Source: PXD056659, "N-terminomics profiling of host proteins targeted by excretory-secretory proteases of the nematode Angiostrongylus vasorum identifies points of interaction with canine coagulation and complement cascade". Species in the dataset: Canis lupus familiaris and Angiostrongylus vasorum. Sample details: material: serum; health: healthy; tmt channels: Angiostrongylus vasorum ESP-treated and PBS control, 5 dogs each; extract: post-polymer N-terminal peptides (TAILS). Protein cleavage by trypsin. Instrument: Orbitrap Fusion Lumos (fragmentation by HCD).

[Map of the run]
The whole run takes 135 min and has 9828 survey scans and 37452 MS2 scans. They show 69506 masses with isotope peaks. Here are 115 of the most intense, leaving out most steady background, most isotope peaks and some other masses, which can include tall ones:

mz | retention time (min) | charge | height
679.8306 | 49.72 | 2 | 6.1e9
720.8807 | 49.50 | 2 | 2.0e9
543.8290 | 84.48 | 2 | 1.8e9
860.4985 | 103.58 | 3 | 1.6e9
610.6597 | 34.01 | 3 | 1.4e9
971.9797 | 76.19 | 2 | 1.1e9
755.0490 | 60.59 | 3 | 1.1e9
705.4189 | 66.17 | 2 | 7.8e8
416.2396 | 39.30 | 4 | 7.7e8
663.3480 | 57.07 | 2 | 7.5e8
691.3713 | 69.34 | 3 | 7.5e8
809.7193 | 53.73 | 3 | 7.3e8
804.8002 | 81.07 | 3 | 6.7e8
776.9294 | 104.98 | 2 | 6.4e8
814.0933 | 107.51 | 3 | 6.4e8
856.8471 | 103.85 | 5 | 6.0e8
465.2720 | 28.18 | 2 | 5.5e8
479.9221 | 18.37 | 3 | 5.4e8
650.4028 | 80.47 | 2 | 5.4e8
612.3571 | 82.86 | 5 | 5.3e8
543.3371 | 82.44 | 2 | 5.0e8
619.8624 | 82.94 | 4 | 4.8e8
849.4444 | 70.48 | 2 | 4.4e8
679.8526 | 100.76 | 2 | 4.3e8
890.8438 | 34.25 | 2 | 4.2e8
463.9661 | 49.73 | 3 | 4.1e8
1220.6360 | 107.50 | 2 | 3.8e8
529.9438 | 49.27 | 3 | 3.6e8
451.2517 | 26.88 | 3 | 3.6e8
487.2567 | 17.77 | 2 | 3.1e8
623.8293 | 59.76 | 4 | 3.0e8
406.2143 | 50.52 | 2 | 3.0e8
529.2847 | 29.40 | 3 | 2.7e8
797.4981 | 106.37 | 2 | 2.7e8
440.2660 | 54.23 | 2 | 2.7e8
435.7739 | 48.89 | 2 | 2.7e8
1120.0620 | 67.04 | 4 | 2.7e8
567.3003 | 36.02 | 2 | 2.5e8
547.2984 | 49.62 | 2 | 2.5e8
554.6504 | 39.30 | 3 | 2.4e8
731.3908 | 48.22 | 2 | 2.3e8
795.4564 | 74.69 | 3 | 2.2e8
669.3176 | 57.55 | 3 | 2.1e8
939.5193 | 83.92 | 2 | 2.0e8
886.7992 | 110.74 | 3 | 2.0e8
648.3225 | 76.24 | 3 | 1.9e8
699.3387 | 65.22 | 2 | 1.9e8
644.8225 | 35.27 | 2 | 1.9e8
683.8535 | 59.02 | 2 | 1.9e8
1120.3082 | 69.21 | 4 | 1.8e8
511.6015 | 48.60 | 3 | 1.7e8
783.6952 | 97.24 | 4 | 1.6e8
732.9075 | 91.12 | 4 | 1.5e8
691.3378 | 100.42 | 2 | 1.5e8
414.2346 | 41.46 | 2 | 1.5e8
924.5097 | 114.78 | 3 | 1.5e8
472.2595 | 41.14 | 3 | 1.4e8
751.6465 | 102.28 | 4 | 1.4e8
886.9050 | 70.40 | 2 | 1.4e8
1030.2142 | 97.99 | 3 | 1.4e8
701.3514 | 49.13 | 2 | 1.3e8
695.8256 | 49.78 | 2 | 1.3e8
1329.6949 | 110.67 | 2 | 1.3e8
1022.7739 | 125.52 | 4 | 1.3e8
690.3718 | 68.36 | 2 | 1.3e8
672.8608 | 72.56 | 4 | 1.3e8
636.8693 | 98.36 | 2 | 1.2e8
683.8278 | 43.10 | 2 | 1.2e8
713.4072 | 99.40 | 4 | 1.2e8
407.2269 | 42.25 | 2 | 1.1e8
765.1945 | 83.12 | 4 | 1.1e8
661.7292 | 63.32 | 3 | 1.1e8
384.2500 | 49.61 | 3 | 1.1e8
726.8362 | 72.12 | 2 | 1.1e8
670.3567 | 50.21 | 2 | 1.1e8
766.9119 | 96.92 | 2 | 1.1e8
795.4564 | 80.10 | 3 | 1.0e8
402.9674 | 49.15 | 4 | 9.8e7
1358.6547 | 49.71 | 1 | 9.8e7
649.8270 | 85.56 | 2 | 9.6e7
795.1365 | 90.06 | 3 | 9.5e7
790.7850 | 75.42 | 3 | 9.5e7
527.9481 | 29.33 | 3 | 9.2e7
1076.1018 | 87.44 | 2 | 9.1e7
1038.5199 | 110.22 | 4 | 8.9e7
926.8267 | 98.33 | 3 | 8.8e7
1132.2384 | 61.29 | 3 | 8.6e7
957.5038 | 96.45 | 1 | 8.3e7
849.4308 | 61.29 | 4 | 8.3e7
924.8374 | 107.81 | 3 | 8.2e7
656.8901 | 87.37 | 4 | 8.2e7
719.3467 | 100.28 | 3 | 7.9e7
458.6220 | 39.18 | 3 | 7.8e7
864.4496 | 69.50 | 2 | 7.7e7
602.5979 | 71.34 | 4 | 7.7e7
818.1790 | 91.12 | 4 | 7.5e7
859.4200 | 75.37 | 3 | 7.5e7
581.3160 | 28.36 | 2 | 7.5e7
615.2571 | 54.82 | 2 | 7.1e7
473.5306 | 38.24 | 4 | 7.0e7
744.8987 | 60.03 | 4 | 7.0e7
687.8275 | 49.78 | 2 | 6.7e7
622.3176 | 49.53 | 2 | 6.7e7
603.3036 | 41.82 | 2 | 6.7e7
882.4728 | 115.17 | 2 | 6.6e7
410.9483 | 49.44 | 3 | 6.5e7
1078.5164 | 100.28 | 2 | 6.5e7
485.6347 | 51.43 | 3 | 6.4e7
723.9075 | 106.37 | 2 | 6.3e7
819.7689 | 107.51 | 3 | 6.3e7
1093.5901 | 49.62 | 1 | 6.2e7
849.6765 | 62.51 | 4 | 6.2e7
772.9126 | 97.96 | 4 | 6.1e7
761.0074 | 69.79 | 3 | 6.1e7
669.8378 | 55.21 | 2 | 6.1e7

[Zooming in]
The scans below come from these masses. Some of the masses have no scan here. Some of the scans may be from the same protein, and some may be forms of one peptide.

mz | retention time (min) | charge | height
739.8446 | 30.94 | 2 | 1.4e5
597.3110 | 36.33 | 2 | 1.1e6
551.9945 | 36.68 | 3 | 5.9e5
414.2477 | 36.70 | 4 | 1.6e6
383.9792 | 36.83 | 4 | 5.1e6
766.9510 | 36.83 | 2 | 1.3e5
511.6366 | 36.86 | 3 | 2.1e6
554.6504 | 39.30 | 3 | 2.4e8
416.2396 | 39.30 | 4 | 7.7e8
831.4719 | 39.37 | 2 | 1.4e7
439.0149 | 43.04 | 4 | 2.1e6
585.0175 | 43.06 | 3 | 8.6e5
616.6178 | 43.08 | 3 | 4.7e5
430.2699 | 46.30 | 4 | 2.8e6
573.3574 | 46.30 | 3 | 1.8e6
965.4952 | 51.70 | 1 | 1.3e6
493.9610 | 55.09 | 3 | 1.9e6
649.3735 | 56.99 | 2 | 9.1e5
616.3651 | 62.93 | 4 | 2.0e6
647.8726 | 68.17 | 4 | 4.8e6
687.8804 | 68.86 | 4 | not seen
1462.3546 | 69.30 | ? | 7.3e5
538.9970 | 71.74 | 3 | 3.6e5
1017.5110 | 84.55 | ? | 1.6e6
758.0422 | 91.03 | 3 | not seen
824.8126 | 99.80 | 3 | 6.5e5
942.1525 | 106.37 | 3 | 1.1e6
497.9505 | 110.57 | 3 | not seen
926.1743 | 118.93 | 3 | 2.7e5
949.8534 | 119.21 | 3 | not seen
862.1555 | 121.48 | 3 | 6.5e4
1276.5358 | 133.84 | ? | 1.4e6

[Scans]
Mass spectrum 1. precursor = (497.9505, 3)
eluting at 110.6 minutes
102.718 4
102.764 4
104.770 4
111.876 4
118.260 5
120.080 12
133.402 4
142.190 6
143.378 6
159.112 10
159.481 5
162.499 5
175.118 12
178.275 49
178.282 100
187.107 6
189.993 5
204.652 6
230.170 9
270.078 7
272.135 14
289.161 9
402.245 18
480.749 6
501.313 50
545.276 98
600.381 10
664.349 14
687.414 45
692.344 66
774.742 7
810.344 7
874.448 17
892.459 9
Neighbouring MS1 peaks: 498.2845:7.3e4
Best match: (+229.16)-AEDFLSVVLNR
Conf.: 99%
Protein: Albumin (ALB, P49822, Canis lupus)
Annotation:
120.08	F immonium
159.11	internal SV-CO
175.12	y1
187.11	internal SV
230.17	whole tag
272.14	y2-NH3
289.16	y2
402.25	y3
501.31	y4
545.28	b3
600.38	y5
664.35	a4
687.41	y6
692.34	b4
874.45	b6-H2O
892.46	b6

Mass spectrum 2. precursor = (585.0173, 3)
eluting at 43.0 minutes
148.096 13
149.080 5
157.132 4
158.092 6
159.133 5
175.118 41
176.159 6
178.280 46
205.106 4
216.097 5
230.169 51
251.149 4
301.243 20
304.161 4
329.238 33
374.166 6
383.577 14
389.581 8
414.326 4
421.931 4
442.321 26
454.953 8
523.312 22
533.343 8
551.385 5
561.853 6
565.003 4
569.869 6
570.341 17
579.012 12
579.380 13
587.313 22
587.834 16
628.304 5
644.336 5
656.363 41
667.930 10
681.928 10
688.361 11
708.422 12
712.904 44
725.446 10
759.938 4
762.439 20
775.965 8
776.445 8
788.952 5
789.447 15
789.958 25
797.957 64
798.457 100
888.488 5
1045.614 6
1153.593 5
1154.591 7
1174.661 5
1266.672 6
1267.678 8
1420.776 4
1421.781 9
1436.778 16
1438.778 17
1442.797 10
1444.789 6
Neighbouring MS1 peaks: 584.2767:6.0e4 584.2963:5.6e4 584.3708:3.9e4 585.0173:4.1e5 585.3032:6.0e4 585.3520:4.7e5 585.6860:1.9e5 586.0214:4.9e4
Best match: (+229.16)-VLHEK(+229.16)TPVSER
Conf.: 99%
Protein: Albumin (ALB, P49822, Canis lupus)
Annotation:
158.09	y1-NH3
175.12	y1
230.17	whole tag
251.15	internal LH
301.24	a1
304.16	y2
329.24	b1
374.17	y3-NH3
414.33	a2
442.32	b2
523.31	y7²⁺
533.34	b5²⁺
551.39	a3
579.01	precursor-H2O³⁺
579.38	b3
587.31	y5
587.83	y8²⁺
656.36	y9²⁺
681.93	b8²⁺
688.36	y6
708.42	b4
712.90	y10²⁺
725.45	b9²⁺
789.96	b10²⁺
1045.61	y7
1174.66	y8

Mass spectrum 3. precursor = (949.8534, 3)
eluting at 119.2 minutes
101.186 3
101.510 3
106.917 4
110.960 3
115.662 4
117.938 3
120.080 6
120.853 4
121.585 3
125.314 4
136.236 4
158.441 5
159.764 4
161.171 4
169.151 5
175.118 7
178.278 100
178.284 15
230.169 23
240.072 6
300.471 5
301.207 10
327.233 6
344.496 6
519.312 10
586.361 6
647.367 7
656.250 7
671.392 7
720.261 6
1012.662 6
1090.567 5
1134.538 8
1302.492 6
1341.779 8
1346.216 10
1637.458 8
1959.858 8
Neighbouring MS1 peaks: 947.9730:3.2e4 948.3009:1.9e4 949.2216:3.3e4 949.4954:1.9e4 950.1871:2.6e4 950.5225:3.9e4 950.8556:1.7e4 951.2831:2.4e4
Best match: (+229.16)-AAFQDNEQLFLGK(+229.16)YLYEIAR
Conf.: 85%
Runners-up: something unlisted, probability 15%
Protein: Albumin (ALB, P49822, Canis lupus)
Annotation:
120.08	F immonium
175.12	y1
230.17	whole tag
301.21	b1
519.31	b3
647.37	b4
671.39	y9²⁺
1341.78	y9

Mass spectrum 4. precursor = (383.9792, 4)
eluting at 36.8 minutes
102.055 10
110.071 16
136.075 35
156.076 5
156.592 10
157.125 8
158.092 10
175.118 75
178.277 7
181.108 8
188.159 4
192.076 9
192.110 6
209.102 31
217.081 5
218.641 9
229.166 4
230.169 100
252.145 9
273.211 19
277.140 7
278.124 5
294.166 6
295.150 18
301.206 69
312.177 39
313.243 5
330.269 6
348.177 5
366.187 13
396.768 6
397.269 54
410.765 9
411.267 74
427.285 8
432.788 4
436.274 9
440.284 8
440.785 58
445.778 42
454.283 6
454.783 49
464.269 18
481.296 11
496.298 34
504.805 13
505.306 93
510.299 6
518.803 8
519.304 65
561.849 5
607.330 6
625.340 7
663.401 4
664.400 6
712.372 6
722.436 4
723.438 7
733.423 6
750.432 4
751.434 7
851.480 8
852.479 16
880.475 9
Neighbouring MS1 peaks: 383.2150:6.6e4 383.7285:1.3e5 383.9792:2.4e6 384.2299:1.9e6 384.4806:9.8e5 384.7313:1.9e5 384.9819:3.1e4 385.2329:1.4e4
Best match: (+229.16)-AYK(+229.16)SEIAHR
Conf.: 99%
Protein: Albumin (ALB, P49822, Canis lupus)
Annotation:
102.06	E immonium
110.07	H immonium
136.08	Y immonium
156.59	y2²⁺
158.09	y1-NH3
175.12	y1
181.11	internal AH-CO
192.11	y3²⁺
209.10	internal AH
217.08	internal SE
230.17	whole tag
273.21	a1
294.17	y2-H2O
295.15	y2-NH3
301.21	b1
312.18	y2
348.18	y6-NH3²⁺
366.19	y3-NH3
411.27	b3²⁺
436.27	a2
445.78	b4-H2O²⁺
454.78	b4²⁺
464.27	b2
496.30	y4
510.30	b5-H2O²⁺
519.30	b5²⁺
607.33	y5-H2O
625.34	y5
712.37	y6

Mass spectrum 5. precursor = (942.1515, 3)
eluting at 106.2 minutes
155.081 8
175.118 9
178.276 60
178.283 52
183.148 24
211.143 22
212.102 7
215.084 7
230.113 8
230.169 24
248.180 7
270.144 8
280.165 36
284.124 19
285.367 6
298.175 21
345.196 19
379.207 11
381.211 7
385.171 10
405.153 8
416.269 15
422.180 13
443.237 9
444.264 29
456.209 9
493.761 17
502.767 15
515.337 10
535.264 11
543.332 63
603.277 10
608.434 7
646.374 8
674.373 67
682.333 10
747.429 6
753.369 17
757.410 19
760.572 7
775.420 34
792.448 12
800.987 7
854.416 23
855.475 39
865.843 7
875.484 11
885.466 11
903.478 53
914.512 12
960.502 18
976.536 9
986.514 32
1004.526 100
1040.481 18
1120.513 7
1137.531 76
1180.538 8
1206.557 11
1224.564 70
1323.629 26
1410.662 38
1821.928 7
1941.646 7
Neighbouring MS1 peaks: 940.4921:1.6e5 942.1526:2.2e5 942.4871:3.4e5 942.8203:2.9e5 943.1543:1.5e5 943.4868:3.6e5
Best match: (+229.16)-DIVMTQTPLSVSVSPGETAFISC(+57.02)R
Conf.: 75%
Runners-up: something unlisted, probability 25%
Annotation:
175.12	y1
230.17	whole tag
280.17	internal PLS-H2O
284.12	internal PGE
298.18	internal PLS
345.20	b1
385.17	internal PGET
405.15	y3-NH3
422.18	y3
456.21	internal PGETA
535.26	y4
603.28	internal PGETAF
682.33	y5
753.37	y6
854.42	y7
1040.48	y9
1120.51	y10-NH3
1137.53	y10
1206.56	y11-H2O
1224.56	y11
1323.63	y12
1410.66	y13

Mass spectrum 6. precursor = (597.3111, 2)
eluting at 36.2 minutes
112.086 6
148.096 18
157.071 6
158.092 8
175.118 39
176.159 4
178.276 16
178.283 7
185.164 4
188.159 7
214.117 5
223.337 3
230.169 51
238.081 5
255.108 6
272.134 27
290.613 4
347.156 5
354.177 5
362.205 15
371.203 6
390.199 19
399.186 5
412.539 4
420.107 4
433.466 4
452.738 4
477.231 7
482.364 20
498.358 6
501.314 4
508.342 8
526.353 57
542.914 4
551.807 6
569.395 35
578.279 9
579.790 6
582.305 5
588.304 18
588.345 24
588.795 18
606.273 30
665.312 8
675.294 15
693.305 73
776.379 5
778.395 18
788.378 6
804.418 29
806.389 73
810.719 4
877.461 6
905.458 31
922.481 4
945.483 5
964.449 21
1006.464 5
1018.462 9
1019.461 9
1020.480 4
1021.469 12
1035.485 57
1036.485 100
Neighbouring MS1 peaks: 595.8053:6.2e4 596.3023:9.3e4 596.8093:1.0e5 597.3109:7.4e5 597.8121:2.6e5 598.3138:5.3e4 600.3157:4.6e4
Best match: (+229.16)-C(+57.02)SESLVNR
Conf.: 99%
Protein: Albumin (ALB, P49822, Canis lupus)
Annotation:
112.09	R-NH3 immonium
158.09	y1-NH3
175.12	y1
214.12	internal VN
230.17	whole tag
272.13	y2-NH3
362.21	a1
371.20	y3-NH3
390.20	b1
477.23	b2
501.31	y4
578.28	a3
588.30	precursor-H2O²⁺
588.35	y5
588.80	precursor-NH3²⁺
606.27	b3
665.31	a4
675.29	b4-H2O
693.31	b4
778.40	a5
788.38	b5-H2O
804.42	y7
806.39	b5
877.46	a6
905.46	b6

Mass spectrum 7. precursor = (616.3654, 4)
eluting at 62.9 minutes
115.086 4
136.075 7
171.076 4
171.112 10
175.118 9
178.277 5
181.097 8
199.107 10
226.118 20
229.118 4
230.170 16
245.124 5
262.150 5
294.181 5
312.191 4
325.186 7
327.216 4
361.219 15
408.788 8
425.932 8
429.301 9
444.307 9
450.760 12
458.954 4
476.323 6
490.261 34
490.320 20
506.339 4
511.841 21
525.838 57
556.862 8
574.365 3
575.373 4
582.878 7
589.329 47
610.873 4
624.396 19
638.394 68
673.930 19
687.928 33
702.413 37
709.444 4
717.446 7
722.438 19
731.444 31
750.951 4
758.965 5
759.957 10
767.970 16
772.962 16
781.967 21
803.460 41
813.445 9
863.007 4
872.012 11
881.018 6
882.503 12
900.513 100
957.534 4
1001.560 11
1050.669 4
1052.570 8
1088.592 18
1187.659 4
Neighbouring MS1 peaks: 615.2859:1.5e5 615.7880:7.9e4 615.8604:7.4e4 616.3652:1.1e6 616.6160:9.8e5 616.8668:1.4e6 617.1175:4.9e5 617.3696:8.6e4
Best match: YTK(+229.16)K(+229.16)APQVSTPTLVEVSR
Conf.: 99%
Protein: Albumin (ALB, P49822, Canis lupus)
Annotation:
136.08	Y immonium
171.11	internal TP-CO
175.12	y1
181.10	internal TP-H2O
199.11	internal TP
226.12	internal PQ
229.12	internal VE
230.17	whole tag
245.12	y2-NH3
262.15	y2
294.18	internal PTL-H2O
312.19	internal PTL
325.19	internal PQV
327.22	b4³⁺
361.22	y3
425.93	b7³⁺
429.30	internal K(+229.16)A
450.76	y8²⁺
458.95	b8³⁺
490.26	y4
490.32	b4²⁺
525.84	b5²⁺
574.37	b6²⁺
589.33	y5
638.39	b7²⁺
687.93	b8²⁺
702.41	y6
722.44	b9-H2O²⁺
731.44	b9²⁺
772.96	b10-H2O²⁺
781.97	b10²⁺
803.46	y7
872.01	b12-H2O²⁺
881.02	b12²⁺
882.50	y8-H2O
900.51	y8
1001.56	y9
1050.67	b5
1088.59	y10
1187.66	y11

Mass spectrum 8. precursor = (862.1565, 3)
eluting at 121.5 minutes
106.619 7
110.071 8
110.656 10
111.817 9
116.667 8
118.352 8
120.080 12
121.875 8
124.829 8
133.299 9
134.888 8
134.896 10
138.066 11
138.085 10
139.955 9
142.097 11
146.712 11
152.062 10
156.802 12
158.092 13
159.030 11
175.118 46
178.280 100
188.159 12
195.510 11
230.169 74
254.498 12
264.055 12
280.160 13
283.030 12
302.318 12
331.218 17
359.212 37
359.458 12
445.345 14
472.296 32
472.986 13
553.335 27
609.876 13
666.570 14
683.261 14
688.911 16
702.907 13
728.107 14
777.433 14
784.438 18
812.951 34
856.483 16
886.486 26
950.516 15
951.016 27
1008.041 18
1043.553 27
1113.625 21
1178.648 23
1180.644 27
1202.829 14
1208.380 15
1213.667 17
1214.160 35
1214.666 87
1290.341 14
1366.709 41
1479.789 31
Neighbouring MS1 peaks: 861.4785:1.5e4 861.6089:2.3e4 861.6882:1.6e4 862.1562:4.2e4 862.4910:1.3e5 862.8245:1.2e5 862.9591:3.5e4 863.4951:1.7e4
Best match: (+229.16)-ELFEK(+229.16)LGEYGFQNALLVR
Conf.: 99%
Protein: Albumin (ALB, P49822, Canis lupus)
Annotation:
120.08	F immonium
158.09	y1-NH3
175.12	y1
230.17	whole tag
331.22	a1
359.21	b1
472.30	b2
553.34	b5²⁺
609.88	b6²⁺
702.91	b8²⁺
784.44	b9²⁺
812.95	b10²⁺
856.48	precursor-NH3³⁺
886.49	b11²⁺
950.52	b12²⁺
951.02	b12²⁺ 13C
1113.63	y17²⁺
1180.64	y10
1366.71	y12
1479.79	y13

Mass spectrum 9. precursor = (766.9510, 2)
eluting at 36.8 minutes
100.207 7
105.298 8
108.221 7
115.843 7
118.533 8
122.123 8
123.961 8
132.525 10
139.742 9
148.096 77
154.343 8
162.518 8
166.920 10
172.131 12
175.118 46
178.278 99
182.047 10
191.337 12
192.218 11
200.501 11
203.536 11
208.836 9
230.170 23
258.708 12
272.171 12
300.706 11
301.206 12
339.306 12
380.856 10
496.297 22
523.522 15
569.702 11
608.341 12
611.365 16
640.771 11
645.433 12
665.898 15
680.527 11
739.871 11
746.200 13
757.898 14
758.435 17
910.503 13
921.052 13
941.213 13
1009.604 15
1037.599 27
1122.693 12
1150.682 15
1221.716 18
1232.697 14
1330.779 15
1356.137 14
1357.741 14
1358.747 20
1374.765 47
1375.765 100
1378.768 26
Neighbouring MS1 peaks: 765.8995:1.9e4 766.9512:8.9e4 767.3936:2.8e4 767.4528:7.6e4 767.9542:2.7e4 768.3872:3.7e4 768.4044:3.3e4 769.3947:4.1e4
Same neutral mass as scan 4, at another charge and at about the same time. Recurring here: scan 4's b1, y1 and y4.
Best match: (+229.16)-AYK(+229.16)SEIAHR
Conf.: 95%
Protein: Albumin (ALB, P49822, Canis lupus)
Annotation:
175.12	y1
230.17	whole tag
301.21	b1
496.30	y4
608.34	y8-NH3²⁺
611.37	b7²⁺
758.44	precursor-NH3²⁺
1009.60	a5
1037.60	b5
1122.69	a6
1150.68	b6
1221.72	b7
1232.70	y8

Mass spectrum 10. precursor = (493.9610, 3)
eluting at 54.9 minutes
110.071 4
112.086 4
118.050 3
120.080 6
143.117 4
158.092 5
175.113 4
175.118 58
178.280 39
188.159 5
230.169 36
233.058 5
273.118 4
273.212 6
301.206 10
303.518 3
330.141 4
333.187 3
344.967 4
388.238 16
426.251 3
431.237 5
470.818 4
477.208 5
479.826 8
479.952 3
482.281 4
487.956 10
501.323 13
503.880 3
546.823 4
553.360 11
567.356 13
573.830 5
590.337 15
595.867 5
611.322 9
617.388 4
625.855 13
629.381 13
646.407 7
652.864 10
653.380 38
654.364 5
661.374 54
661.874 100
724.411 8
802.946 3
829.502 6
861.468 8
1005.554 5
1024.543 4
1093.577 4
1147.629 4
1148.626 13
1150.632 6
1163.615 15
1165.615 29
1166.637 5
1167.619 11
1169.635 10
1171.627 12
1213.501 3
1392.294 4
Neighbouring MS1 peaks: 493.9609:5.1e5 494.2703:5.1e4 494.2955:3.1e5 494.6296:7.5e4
Best match: (+229.16)-ASLQK(+229.16)FGDR
Conf.: 99%
Protein: Albumin (ALB, P49822, Canis lupus)
Annotation:
112.09	R-NH3 immonium
120.08	F immonium
158.09	y1-NH3
175.12	y1
230.17	whole tag
273.12	y2-NH3
273.21	a1
301.21	b1
330.14	y3-NH3
388.24	b2
426.25	y5²⁺
477.21	y4-NH3
487.96	precursor-H2O³⁺
501.32	b3
546.82	y7²⁺
567.36	b6²⁺
590.34	y8²⁺
595.87	b7²⁺
629.38	b4
653.38	b8²⁺

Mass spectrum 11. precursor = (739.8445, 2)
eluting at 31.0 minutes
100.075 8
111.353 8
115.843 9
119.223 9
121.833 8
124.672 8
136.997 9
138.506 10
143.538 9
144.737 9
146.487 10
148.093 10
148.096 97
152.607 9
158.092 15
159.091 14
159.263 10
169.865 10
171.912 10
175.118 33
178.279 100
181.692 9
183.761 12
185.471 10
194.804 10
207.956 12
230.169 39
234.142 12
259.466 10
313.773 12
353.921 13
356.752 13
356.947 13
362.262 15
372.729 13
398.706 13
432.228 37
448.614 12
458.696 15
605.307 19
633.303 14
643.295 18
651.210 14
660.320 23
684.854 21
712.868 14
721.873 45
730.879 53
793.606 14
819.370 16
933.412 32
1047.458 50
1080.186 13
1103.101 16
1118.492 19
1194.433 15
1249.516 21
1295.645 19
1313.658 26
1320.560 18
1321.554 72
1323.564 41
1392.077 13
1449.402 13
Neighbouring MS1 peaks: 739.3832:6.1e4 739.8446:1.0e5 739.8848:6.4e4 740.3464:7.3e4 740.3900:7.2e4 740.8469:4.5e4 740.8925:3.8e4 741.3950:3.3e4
Best match: (+229.16)-SDNSGENQGWR
Conf.: 99%
Protein: Complement C1s subcomponent (MASP1, A0A8C0T359, Canis lupus)
Annotation:
158.09	y1-NH3
159.09	W immonium
175.12	y1
230.17	whole tag
432.23	b2
458.70	y8-NH3²⁺
605.31	a4
633.30	b4
643.30	y5-NH3
660.32	y5
819.37	b6
933.41	b7
1047.46	y9
1118.49	b9

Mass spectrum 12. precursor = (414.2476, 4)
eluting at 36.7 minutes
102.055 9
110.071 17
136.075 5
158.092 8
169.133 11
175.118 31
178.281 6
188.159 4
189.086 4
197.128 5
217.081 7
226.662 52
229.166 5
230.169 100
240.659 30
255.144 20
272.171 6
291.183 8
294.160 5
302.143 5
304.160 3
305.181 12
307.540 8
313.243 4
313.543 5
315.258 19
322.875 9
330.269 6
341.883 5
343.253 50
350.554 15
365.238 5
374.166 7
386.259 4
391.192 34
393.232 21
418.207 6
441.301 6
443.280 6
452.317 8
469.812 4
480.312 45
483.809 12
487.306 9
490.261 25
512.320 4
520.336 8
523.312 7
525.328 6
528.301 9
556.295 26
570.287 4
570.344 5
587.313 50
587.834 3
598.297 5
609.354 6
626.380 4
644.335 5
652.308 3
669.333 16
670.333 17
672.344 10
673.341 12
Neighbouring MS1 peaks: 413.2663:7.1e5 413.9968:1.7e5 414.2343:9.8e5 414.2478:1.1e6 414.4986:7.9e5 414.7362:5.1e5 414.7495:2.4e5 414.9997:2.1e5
Compared with scan 2, the neutral mass is about 99.07 Da lighter. Recurring here: scan 2's y1, y2, y5, y7²⁺ and y8²⁺. Shifted by that mass, divided by the ion's charge: that scan's b2 to 343.25 (b1 here), b3 to 480.31 (b2 here), b4 to 609.35 (b3 here), b5²⁺ to 483.81 (b4²⁺ here).
Best match: (+229.16)-LHEK(+229.16)TPVSER
Conf.: 99%
Protein: Albumin (ALB, P49822, Canis lupus)
Annotation:
102.06	E immonium
110.07	H immonium
158.09	y1-NH3
169.13	internal PV-CO
175.12	y1
189.09	internal SE-CO
197.13	internal PV
217.08	internal SE
230.17	whole tag
240.66	b2²⁺
294.16	y5²⁺
304.16	y2
305.18	b3²⁺
315.26	a1
322.88	b4³⁺
343.25	b1
374.17	y3-NH3
391.19	y3
452.32	a2
480.31	b2
483.81	b4²⁺
487.31	internal EK(+229.16)
490.26	y4
523.31	y7²⁺
525.33	b5-H2O²⁺
570.29	y5-NH3
587.31	y5
587.83	y8²⁺
609.35	b3

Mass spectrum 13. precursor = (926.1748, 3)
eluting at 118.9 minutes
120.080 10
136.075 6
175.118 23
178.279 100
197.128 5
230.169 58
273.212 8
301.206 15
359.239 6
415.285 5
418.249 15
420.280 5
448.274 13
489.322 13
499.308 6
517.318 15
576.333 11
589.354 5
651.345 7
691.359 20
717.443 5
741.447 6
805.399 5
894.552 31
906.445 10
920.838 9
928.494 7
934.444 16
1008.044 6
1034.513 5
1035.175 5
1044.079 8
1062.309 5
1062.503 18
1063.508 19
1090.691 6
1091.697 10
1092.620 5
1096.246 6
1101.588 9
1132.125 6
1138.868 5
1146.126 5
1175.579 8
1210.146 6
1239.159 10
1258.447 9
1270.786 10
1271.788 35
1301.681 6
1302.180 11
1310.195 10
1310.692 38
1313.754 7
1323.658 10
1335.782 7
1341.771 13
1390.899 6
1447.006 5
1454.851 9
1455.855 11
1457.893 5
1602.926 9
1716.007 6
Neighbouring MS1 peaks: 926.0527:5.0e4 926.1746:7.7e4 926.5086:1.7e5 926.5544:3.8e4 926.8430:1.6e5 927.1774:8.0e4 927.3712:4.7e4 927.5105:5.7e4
Relative to scan 3, this peptide measures about 71.04 Da lighter. Recurring here: that scan's b1, y1 and y9. Moved by the same mass: scan 3's b3 to 448.27 (b2 here), b4 to 576.33 (b3 here).
Best match: (+229.16)-AFQDNEQLFLGK(+229.16)YLYEIAR
Conf.: 99%
Protein: Albumin (ALB, P49822, Canis lupus)
Annotation:
120.08	F immonium
136.08	Y immonium
175.12	y1
230.17	whole tag
273.21	a1
301.21	b1
359.24	y3
420.28	a2
448.27	b2
576.33	b3
651.35	y5
691.36	b4
805.40	b5
906.45	a6
934.44	b6
1034.51	a7
1062.50	b7
1063.51	b7 13C
1175.58	b8
1341.77	y9
1454.85	y10
1455.86	y10 13C

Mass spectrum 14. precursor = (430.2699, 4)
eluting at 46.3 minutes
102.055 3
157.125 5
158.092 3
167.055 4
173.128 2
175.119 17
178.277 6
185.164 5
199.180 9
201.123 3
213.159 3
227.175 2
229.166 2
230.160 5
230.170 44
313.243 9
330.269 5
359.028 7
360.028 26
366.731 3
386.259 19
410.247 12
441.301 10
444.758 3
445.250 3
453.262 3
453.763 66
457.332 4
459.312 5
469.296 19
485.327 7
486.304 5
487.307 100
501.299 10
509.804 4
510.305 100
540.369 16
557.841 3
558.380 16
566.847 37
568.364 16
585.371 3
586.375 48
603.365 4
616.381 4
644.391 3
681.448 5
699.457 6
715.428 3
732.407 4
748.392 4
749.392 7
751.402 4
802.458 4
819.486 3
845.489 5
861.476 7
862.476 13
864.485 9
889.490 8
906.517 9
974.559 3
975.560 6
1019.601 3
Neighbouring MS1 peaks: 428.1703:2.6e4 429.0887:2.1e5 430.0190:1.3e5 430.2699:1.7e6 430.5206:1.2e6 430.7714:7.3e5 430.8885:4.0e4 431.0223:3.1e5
Best match: EK(+229.16)VLLSSAK(+229.16)ER
Conf.: 99%
Protein: Albumin (ALB, P49822, Canis lupus)
Annotation:
102.06	a1
158.09	y1-NH3
173.13	internal LS-CO
175.12	y1
185.16	internal VL-CO
199.18	internal LL-CO
201.12	internal LS
213.16	internal VL
227.18	internal LL
230.17	whole tag
366.73	y4²⁺
410.25	y5²⁺
444.76	y6-H2O²⁺
445.25	y6-NH3²⁺
453.76	y6²⁺
457.33	internal K(+229.16)V
459.31	a2
469.30	b2-H2O
487.31	b2
501.30	y7-H2O²⁺
510.31	y7²⁺
557.84	y8-H2O²⁺
558.38	a3
566.85	y8²⁺
568.36	b3-H2O
586.38	b3
603.37	internal SSAK(+229.16)
616.38	y9²⁺
644.39	y3-NH3
681.45	b4-H2O
699.46	b4
715.43	y4-NH3
802.46	y5-NH3
819.49	y5
889.49	y6-NH3
906.52	y6
1019.60	y7

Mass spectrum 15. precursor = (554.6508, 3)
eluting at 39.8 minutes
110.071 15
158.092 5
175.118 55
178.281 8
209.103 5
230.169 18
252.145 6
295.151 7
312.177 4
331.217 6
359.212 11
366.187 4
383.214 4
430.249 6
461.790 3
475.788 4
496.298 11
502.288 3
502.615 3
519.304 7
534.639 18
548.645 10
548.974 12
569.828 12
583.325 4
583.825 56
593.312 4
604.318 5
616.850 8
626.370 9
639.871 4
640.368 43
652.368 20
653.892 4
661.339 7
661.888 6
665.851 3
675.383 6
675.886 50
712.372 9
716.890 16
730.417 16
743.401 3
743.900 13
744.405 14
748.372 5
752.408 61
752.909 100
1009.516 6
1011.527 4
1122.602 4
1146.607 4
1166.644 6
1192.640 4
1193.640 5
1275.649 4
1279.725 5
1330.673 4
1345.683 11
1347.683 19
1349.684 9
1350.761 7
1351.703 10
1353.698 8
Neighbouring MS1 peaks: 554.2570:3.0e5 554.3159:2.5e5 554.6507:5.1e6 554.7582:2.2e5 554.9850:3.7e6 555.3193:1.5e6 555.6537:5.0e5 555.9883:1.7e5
Compared with scan 4, this peptide measures about 129.04 Da heavier. Shared peaks include that scan's y1, y2, y4 and y6. Moved by the same mass, divided by the ion's charge: that scan's b1 to 430.25 (b2 here), b2 to 593.31 (b3 here), b3²⁺ to 475.79 (b4²⁺ here), b4²⁺ to 519.30 (b5²⁺ here), b5²⁺ to 583.83 (b6²⁺ here).
Best match: (+229.16)-EAYK(+229.16)SEIAHR
Conf.: 99%
Protein: Albumin (ALB, P49822, Canis lupus)
Annotation:
110.07	H immonium
158.09	y1-NH3
175.12	y1
209.10	internal AH
230.17	whole tag
295.15	y2-NH3
312.18	y2
331.22	a1
359.21	b1
366.19	y3-NH3
383.21	y3
430.25	b2
475.79	b4²⁺
496.30	y4
519.30	b5²⁺
548.65	precursor-H2O³⁺
548.97	precursor-NH3³⁺
583.83	b6²⁺
593.31	b3
616.85	y8²⁺
640.37	b7²⁺
652.37	y9²⁺
675.89	b8²⁺
712.37	y6
1166.64	b6
1279.73	b7
1350.76	b8

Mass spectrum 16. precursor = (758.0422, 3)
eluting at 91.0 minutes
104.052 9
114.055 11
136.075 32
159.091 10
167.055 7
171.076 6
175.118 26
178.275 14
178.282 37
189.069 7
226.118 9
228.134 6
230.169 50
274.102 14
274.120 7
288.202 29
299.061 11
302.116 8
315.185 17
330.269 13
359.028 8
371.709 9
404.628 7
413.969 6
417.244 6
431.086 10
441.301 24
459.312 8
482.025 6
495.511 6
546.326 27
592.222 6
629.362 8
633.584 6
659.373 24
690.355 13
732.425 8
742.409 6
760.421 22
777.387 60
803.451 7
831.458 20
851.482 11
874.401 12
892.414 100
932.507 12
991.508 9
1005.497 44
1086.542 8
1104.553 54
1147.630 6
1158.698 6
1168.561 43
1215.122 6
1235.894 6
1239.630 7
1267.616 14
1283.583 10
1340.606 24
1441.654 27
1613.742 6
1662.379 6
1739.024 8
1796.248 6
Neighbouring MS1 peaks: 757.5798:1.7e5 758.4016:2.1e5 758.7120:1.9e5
Best match: (+42.01)-AGMK(+229.16)TATGDYIDSSWELR
Conf.: 99%
Protein: FERM domain containing kindlin 3 (FERMT3, A0A8C0SNN0, Canis lupus)
Annotation:
104.05	M immonium
114.06	b1
136.08	Y immonium
159.09	W immonium
171.08	b2
175.12	y1
189.07	internal GM
230.17	whole tag
274.10	internal TGD
274.12	a3
288.20	y2
302.12	b3
371.71	b5-H2O²⁺
417.24	y3
441.30	internal K(+229.16)T-H2O
459.31	internal K(+229.16)T
546.33	internal GMK(+229.16)
659.37	b4
690.36	y5
732.43	a5
742.41	b5-H2O
760.42	b5
777.39	y6
831.46	b6
874.40	y7-H2O
892.41	y7
932.51	b7
1005.50	y8
1086.54	b9-H2O
1104.55	b9
1168.56	y9
1267.62	b10
1283.58	y10
1340.61	y11
1441.65	y12
1613.74	y14

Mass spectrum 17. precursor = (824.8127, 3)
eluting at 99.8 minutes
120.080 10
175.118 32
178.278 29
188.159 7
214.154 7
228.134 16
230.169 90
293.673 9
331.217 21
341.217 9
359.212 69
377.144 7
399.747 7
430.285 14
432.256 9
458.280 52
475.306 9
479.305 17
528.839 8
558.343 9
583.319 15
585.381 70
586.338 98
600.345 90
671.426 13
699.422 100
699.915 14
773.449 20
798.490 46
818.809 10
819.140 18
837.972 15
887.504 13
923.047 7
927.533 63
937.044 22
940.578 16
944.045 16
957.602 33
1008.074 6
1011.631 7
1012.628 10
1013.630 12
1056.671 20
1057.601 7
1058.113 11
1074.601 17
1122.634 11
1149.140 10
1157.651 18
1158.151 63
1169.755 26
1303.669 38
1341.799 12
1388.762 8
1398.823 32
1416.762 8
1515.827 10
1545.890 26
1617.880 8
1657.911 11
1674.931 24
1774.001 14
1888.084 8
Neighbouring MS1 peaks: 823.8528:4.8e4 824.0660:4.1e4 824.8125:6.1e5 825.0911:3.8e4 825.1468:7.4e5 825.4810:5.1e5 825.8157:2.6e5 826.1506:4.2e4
Best match: (+229.16)-EVQLVEFGGDLVK(+229.16)PAGSLR
Conf.: 75%
Runners-up: something unlisted, probability 25%
Annotation:
120.08	F immonium
175.12	y1
228.13	internal VQ
230.17	whole tag
331.22	a1
341.22	internal VQL
359.21	b1
377.14	internal FGGD
430.29	a2
432.26	y4
458.28	b2
479.31	y7²⁺
528.84	y8²⁺
558.34	a3
583.32	y6-NH3
585.38	y9²⁺
586.34	b3
600.35	y6
671.43	a4
699.42	b4
699.92	y12²⁺
773.45	y13²⁺
798.49	b5
818.81	precursor-H2O³⁺
819.14	precursor-NH3³⁺
837.97	y14²⁺
887.50	y15²⁺
927.53	b6
937.04	b13²⁺
940.58	y7-NH3
944.05	y16²⁺
957.60	y7
1008.07	y17²⁺
1056.67	y8
1057.60	y18²⁺
1074.60	b7
1169.76	y9
1303.67	b10
1341.80	y11
1388.76	a11
1398.82	y12
1416.76	b11
1515.83	b12
1545.89	y13
1657.91	y14-NH3
1674.93	y14
1774.00	y15

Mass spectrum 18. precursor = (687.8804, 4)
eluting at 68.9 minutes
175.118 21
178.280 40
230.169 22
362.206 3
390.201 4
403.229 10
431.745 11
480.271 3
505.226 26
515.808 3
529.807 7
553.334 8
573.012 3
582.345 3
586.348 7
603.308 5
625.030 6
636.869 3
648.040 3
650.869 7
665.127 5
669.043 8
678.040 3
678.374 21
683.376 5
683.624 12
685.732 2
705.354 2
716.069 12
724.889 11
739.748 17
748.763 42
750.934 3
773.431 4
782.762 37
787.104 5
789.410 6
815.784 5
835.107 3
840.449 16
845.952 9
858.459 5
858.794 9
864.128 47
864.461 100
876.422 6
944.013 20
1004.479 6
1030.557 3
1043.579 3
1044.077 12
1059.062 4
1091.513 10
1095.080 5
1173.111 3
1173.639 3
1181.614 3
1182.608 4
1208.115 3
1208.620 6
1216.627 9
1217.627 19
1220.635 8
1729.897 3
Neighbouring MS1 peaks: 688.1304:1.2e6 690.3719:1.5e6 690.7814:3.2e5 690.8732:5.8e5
Best match: (+229.16)-C(+57.02)DK(+229.16)PVLEK(+229.16)SQC(+57.02)LAEVER
Conf.: 99%
Protein: Albumin (ALB, P49822, Canis lupus)
Annotation:
175.12	y1
230.17	whole tag
362.21	a1
390.20	b1
403.23	y3
431.75	b3²⁺
480.27	b4²⁺
505.23	b2
529.81	b5²⁺
553.33	b8³⁺
582.35	b9³⁺
586.35	b6²⁺
603.31	y5
625.03	b10³⁺
650.87	b7²⁺
678.37	b11³⁺
683.38	precursor-H2O⁴⁺
683.62	precursor-NH3⁴⁺
716.07	b12³⁺
724.89	y10²⁺
739.75	b13³⁺
748.76	y15³⁺
782.76	b14³⁺
787.10	y16³⁺
789.41	y11²⁺
815.78	b15³⁺
845.95	y12²⁺
858.79	b16³⁺
876.42	y7
944.01	y14²⁺
1004.48	y8
1091.51	y9
1173.64	b14²⁺

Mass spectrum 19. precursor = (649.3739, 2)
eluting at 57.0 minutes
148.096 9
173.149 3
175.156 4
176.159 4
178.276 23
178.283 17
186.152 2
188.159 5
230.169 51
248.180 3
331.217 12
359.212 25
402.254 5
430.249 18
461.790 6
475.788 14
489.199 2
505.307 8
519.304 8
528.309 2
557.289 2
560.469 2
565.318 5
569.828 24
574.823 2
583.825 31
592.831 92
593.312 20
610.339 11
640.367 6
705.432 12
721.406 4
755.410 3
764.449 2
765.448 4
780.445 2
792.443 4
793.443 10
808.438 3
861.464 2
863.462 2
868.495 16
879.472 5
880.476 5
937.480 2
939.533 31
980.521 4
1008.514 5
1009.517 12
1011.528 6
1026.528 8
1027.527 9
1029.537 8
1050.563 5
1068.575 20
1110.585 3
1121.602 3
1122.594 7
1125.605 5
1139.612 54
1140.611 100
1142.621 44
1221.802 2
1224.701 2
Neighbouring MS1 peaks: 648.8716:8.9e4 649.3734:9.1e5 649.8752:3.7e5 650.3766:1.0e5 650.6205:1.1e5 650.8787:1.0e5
Compared with scan 15, the neutral mass is about 364.20 Da lighter. Recurring here: scan 15's b1, b2, b3, b4²⁺, b5²⁺ and b6²⁺.
Best match: (+229.16)-EAYK(+229.16)SEI
Conf.: 99%
Protein: Albumin (ALB, P49822, Canis lupus)
Annotation:
230.17	whole tag
331.22	a1
359.21	b1
402.25	a2
430.25	b2
475.79	b4²⁺
519.30	b5²⁺
565.32	a3
574.82	b6-H2O²⁺
583.83	b6²⁺
593.31	b3
640.37	precursor-H2O²⁺
705.43	y4
868.50	y5
939.53	y6

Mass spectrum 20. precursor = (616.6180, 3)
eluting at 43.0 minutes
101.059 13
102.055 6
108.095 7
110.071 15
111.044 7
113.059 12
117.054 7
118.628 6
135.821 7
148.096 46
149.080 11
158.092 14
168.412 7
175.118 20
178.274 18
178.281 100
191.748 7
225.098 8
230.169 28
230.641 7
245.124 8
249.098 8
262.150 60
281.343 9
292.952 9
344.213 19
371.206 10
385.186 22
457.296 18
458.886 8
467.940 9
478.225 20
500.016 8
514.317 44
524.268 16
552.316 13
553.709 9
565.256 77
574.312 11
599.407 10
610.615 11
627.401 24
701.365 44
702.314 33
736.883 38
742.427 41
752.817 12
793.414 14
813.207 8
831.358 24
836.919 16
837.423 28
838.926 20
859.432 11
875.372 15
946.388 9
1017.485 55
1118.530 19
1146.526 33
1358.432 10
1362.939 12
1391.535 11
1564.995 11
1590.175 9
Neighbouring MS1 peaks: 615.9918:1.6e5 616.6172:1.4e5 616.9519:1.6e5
Best match: (+229.16)-NLGLDC(+57.02)DEHSSESR
Conf.: 99%
Protein: Growth/differentiation factor 11 (GDF11, A0A8C0NA37, Canis lupus)
Annotation:
102.06	E immonium
110.07	H immonium
158.09	y1-NH3
175.12	y1
225.10	internal HS
230.17	whole tag
245.12	y2-NH3
262.15	y2
344.21	b1
457.30	b2
478.23	y4
514.32	b3
553.71	y9²⁺
565.26	y5
599.41	a4
610.62	precursor-H2O³⁺
627.40	b4
702.31	y6
742.43	b5
752.82	y13²⁺
831.36	y7
946.39	y8
1017.49	b7
1118.53	a8
1146.53	b8
1391.54	y12

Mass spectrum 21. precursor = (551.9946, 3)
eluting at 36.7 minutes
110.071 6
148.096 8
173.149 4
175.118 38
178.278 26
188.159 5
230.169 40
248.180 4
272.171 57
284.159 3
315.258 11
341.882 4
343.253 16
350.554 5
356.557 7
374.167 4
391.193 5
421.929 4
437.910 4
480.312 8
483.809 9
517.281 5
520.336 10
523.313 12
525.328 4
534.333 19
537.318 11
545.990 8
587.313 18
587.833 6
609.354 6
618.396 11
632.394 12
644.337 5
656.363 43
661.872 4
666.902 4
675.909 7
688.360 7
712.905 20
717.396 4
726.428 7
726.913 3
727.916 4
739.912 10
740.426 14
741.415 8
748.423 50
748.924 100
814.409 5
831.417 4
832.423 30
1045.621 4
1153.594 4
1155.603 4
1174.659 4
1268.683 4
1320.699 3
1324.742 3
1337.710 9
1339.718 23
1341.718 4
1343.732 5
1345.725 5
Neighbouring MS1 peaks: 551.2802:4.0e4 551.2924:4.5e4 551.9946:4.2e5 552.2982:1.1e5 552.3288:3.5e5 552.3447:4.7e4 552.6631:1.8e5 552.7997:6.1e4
Same neutral mass as scan 12, at another charge and at about the same time. The peaks in common include that scan's b2, b3, b4²⁺, y1, y3, y5, y7²⁺ and y8²⁺.
Best match: (+229.16)-LHEK(+229.16)TPVSER
Conf.: 99%
Protein: Albumin (ALB, P49822, Canis lupus)
Annotation:
110.07	H immonium
175.12	y1
230.17	whole tag
284.16	internal PVS
315.26	a1
343.25	b1
374.17	y3-NH3
391.19	y3
437.91	y9³⁺
480.31	b2
483.81	b4²⁺
523.31	y7²⁺
525.33	b5-H2O²⁺
534.33	b5²⁺
545.99	precursor-H2O³⁺
587.31	y5
587.83	y8²⁺
609.35	b3
632.39	b7²⁺
656.36	y9²⁺
666.90	b8-H2O²⁺
675.91	b8²⁺
688.36	y6
740.43	b9²⁺
1045.62	y7
1174.66	y8

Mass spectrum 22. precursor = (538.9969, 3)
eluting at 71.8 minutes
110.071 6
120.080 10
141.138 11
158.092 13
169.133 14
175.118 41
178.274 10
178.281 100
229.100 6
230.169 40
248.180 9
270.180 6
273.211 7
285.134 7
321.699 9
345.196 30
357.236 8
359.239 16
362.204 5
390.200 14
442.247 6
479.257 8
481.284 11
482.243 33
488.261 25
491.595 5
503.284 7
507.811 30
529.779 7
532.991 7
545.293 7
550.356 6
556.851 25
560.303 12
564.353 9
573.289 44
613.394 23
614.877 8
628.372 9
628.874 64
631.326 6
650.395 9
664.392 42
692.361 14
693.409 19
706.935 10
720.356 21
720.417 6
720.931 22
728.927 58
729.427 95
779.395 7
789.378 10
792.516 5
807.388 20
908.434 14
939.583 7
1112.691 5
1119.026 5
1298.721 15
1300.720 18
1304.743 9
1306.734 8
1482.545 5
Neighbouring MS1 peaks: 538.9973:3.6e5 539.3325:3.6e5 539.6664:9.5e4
Best match: (+229.16)-C(+57.02)LGPK(+229.16)IEALR
Conf.: 99%
Protein: Albumin (ALB, P49822, Canis lupus)
Annotation:
158.09	y1-NH3
175.12	y1
230.17	whole tag
359.24	y3
362.20	a1
390.20	b1
503.28	b2
507.81	b5²⁺
532.99	precursor-H2O³⁺
556.85	y8²⁺
560.30	b3
564.35	b6²⁺
613.39	y9²⁺
628.87	b7²⁺
664.39	b8²⁺
720.93	b9²⁺
1112.69	y8

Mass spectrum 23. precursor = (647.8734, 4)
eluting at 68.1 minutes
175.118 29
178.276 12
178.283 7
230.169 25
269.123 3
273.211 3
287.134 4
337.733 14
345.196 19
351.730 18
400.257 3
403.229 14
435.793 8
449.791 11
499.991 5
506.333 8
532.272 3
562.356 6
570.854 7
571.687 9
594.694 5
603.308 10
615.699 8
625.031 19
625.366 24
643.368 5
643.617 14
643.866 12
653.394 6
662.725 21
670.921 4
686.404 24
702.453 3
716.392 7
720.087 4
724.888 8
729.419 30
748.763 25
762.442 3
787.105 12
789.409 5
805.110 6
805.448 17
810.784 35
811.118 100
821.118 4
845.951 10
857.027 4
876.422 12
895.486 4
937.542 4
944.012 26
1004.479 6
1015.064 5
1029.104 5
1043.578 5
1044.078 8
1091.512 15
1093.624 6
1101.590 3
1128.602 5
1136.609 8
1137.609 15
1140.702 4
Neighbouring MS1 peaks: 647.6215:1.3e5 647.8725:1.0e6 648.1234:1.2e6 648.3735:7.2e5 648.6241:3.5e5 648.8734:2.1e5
Against scan 18, this peptide measures about 160.03 Da lighter. Recurring here: scan 18's y7, y8, y9, y10²⁺, y11²⁺, y12²⁺, y14²⁺ and y15³⁺. Shifted by that mass, divided by the ion's charge: scan 18's b2 to 345.20 (b1 here), b3²⁺ to 351.73 (b2²⁺ here), b4²⁺ to 400.26 (b3²⁺ here), b5²⁺ to 449.79 (b4²⁺ here), b6²⁺ to 506.33 (b5²⁺ here).
Best match: (+229.16)-DK(+229.16)PVLEK(+229.16)SQC(+57.02)LAEVER
Conf.: 99%
Protein: Albumin (ALB, P49822, Canis lupus)
Annotation:
175.12	y1
230.17	whole tag
287.13	y2-NH3
345.20	b1
351.73	b2²⁺
400.26	b3²⁺
403.23	y3
449.79	b4²⁺
499.99	b7³⁺
506.33	b5²⁺
532.27	y4
570.85	b6²⁺
571.69	b9³⁺
603.31	y5
625.03	b10³⁺
625.37	b10³⁺ 13C
643.37	precursor-H2O⁴⁺
643.62	precursor-NH3⁴⁺
643.87	precursor-NH3⁴⁺ 13C
662.73	b11³⁺
686.40	b12³⁺
702.45	b2
716.39	y6
724.89	y10²⁺
729.42	b13³⁺
748.76	y15³⁺
762.44	b14³⁺
789.41	y11²⁺
805.45	b15³⁺
845.95	y12²⁺
857.03	b9²⁺
876.42	y7
895.49	y13²⁺
944.01	y14²⁺
1004.48	y8
1029.10	b12²⁺
1091.51	y9
1093.62	b13²⁺
1140.70	b6

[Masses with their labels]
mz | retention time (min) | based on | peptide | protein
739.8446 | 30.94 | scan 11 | (+229.16)-SDNSGENQGWR | MASP1
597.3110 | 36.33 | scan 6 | (+229.16)-C(+57.02)SESLVNR | ALB
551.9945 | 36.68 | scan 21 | (+229.16)-LHEK(+229.16)TPVSER | ALB
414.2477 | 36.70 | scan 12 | (+229.16)-LHEK(+229.16)TPVSER | ALB
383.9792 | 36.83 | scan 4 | (+229.16)-AYK(+229.16)SEIAHR | ALB
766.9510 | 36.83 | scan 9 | (+229.16)-AYK(+229.16)SEIAHR | ALB
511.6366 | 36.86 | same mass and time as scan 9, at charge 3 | (+229.16)-AYK(+229.16)SEIAHR | ALB
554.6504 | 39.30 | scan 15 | (+229.16)-EAYK(+229.16)SEIAHR | ALB
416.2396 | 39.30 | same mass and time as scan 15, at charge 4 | (+229.16)-EAYK(+229.16)SEIAHR | ALB
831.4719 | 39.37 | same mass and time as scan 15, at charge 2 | (+229.16)-EAYK(+229.16)SEIAHR | ALB
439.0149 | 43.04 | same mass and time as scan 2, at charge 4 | (+229.16)-VLHEK(+229.16)TPVSER | ALB
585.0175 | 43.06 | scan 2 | (+229.16)-VLHEK(+229.16)TPVSER | ALB
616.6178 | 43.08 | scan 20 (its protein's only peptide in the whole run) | (+229.16)-NLGLDC(+57.02)DEHSSESR | GDF11 (rests on one peptide)
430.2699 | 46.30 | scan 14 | EK(+229.16)VLLSSAK(+229.16)ER | ALB
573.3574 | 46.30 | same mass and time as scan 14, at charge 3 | EK(+229.16)VLLSSAK(+229.16)ER | ALB
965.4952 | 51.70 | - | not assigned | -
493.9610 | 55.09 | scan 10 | (+229.16)-ASLQK(+229.16)FGDR | ALB
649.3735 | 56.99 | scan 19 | (+229.16)-EAYK(+229.16)SEI | ALB
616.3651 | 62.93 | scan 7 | YTK(+229.16)K(+229.16)APQVSTPTLVEVSR | ALB
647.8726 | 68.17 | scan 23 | (+229.16)-DK(+229.16)PVLEK(+229.16)SQC(+57.02)LAEVER | ALB
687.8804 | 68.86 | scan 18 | (+229.16)-C(+57.02)DK(+229.16)PVLEK(+229.16)SQC(+57.02)LAEVER | ALB
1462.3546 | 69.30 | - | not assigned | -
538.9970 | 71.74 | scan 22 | (+229.16)-C(+57.02)LGPK(+229.16)IEALR | ALB
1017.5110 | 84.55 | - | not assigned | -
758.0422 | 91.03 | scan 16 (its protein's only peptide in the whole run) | (+42.01)-AGMK(+229.16)TATGDYIDSSWELR | FERMT3 (rests on one peptide)
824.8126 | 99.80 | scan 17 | (+229.16)-EVQLVEFGGDLVK(+229.16)PAGSLR (uncertain) | -
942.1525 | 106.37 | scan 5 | (+229.16)-DIVMTQTPLSVSVSPGETAFISC(+57.02)R (uncertain) | -
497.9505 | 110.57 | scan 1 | (+229.16)-AEDFLSVVLNR | ALB
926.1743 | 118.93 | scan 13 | (+229.16)-AFQDNEQLFLGK(+229.16)YLYEIAR | ALB
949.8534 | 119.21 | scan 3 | (+229.16)-AAFQDNEQLFLGK(+229.16)YLYEIAR | ALB
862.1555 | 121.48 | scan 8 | (+229.16)-ELFEK(+229.16)LGEYGFQNALLVR | ALB
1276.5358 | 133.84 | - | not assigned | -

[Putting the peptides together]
- Scans 1, 2, 3, 4, 6, 7, 8, 9, 10, 12, 13, 14, 15, 18, 19, 21, 22 and 23: 16 peptides of Albumin (ALB, P49822, Canis lupus). These scans cover residues 25-34, 149-168, 201-221, 225-233, 303-319, 417-452, 473-483, 486-496 and 501-508 of its 608 residues.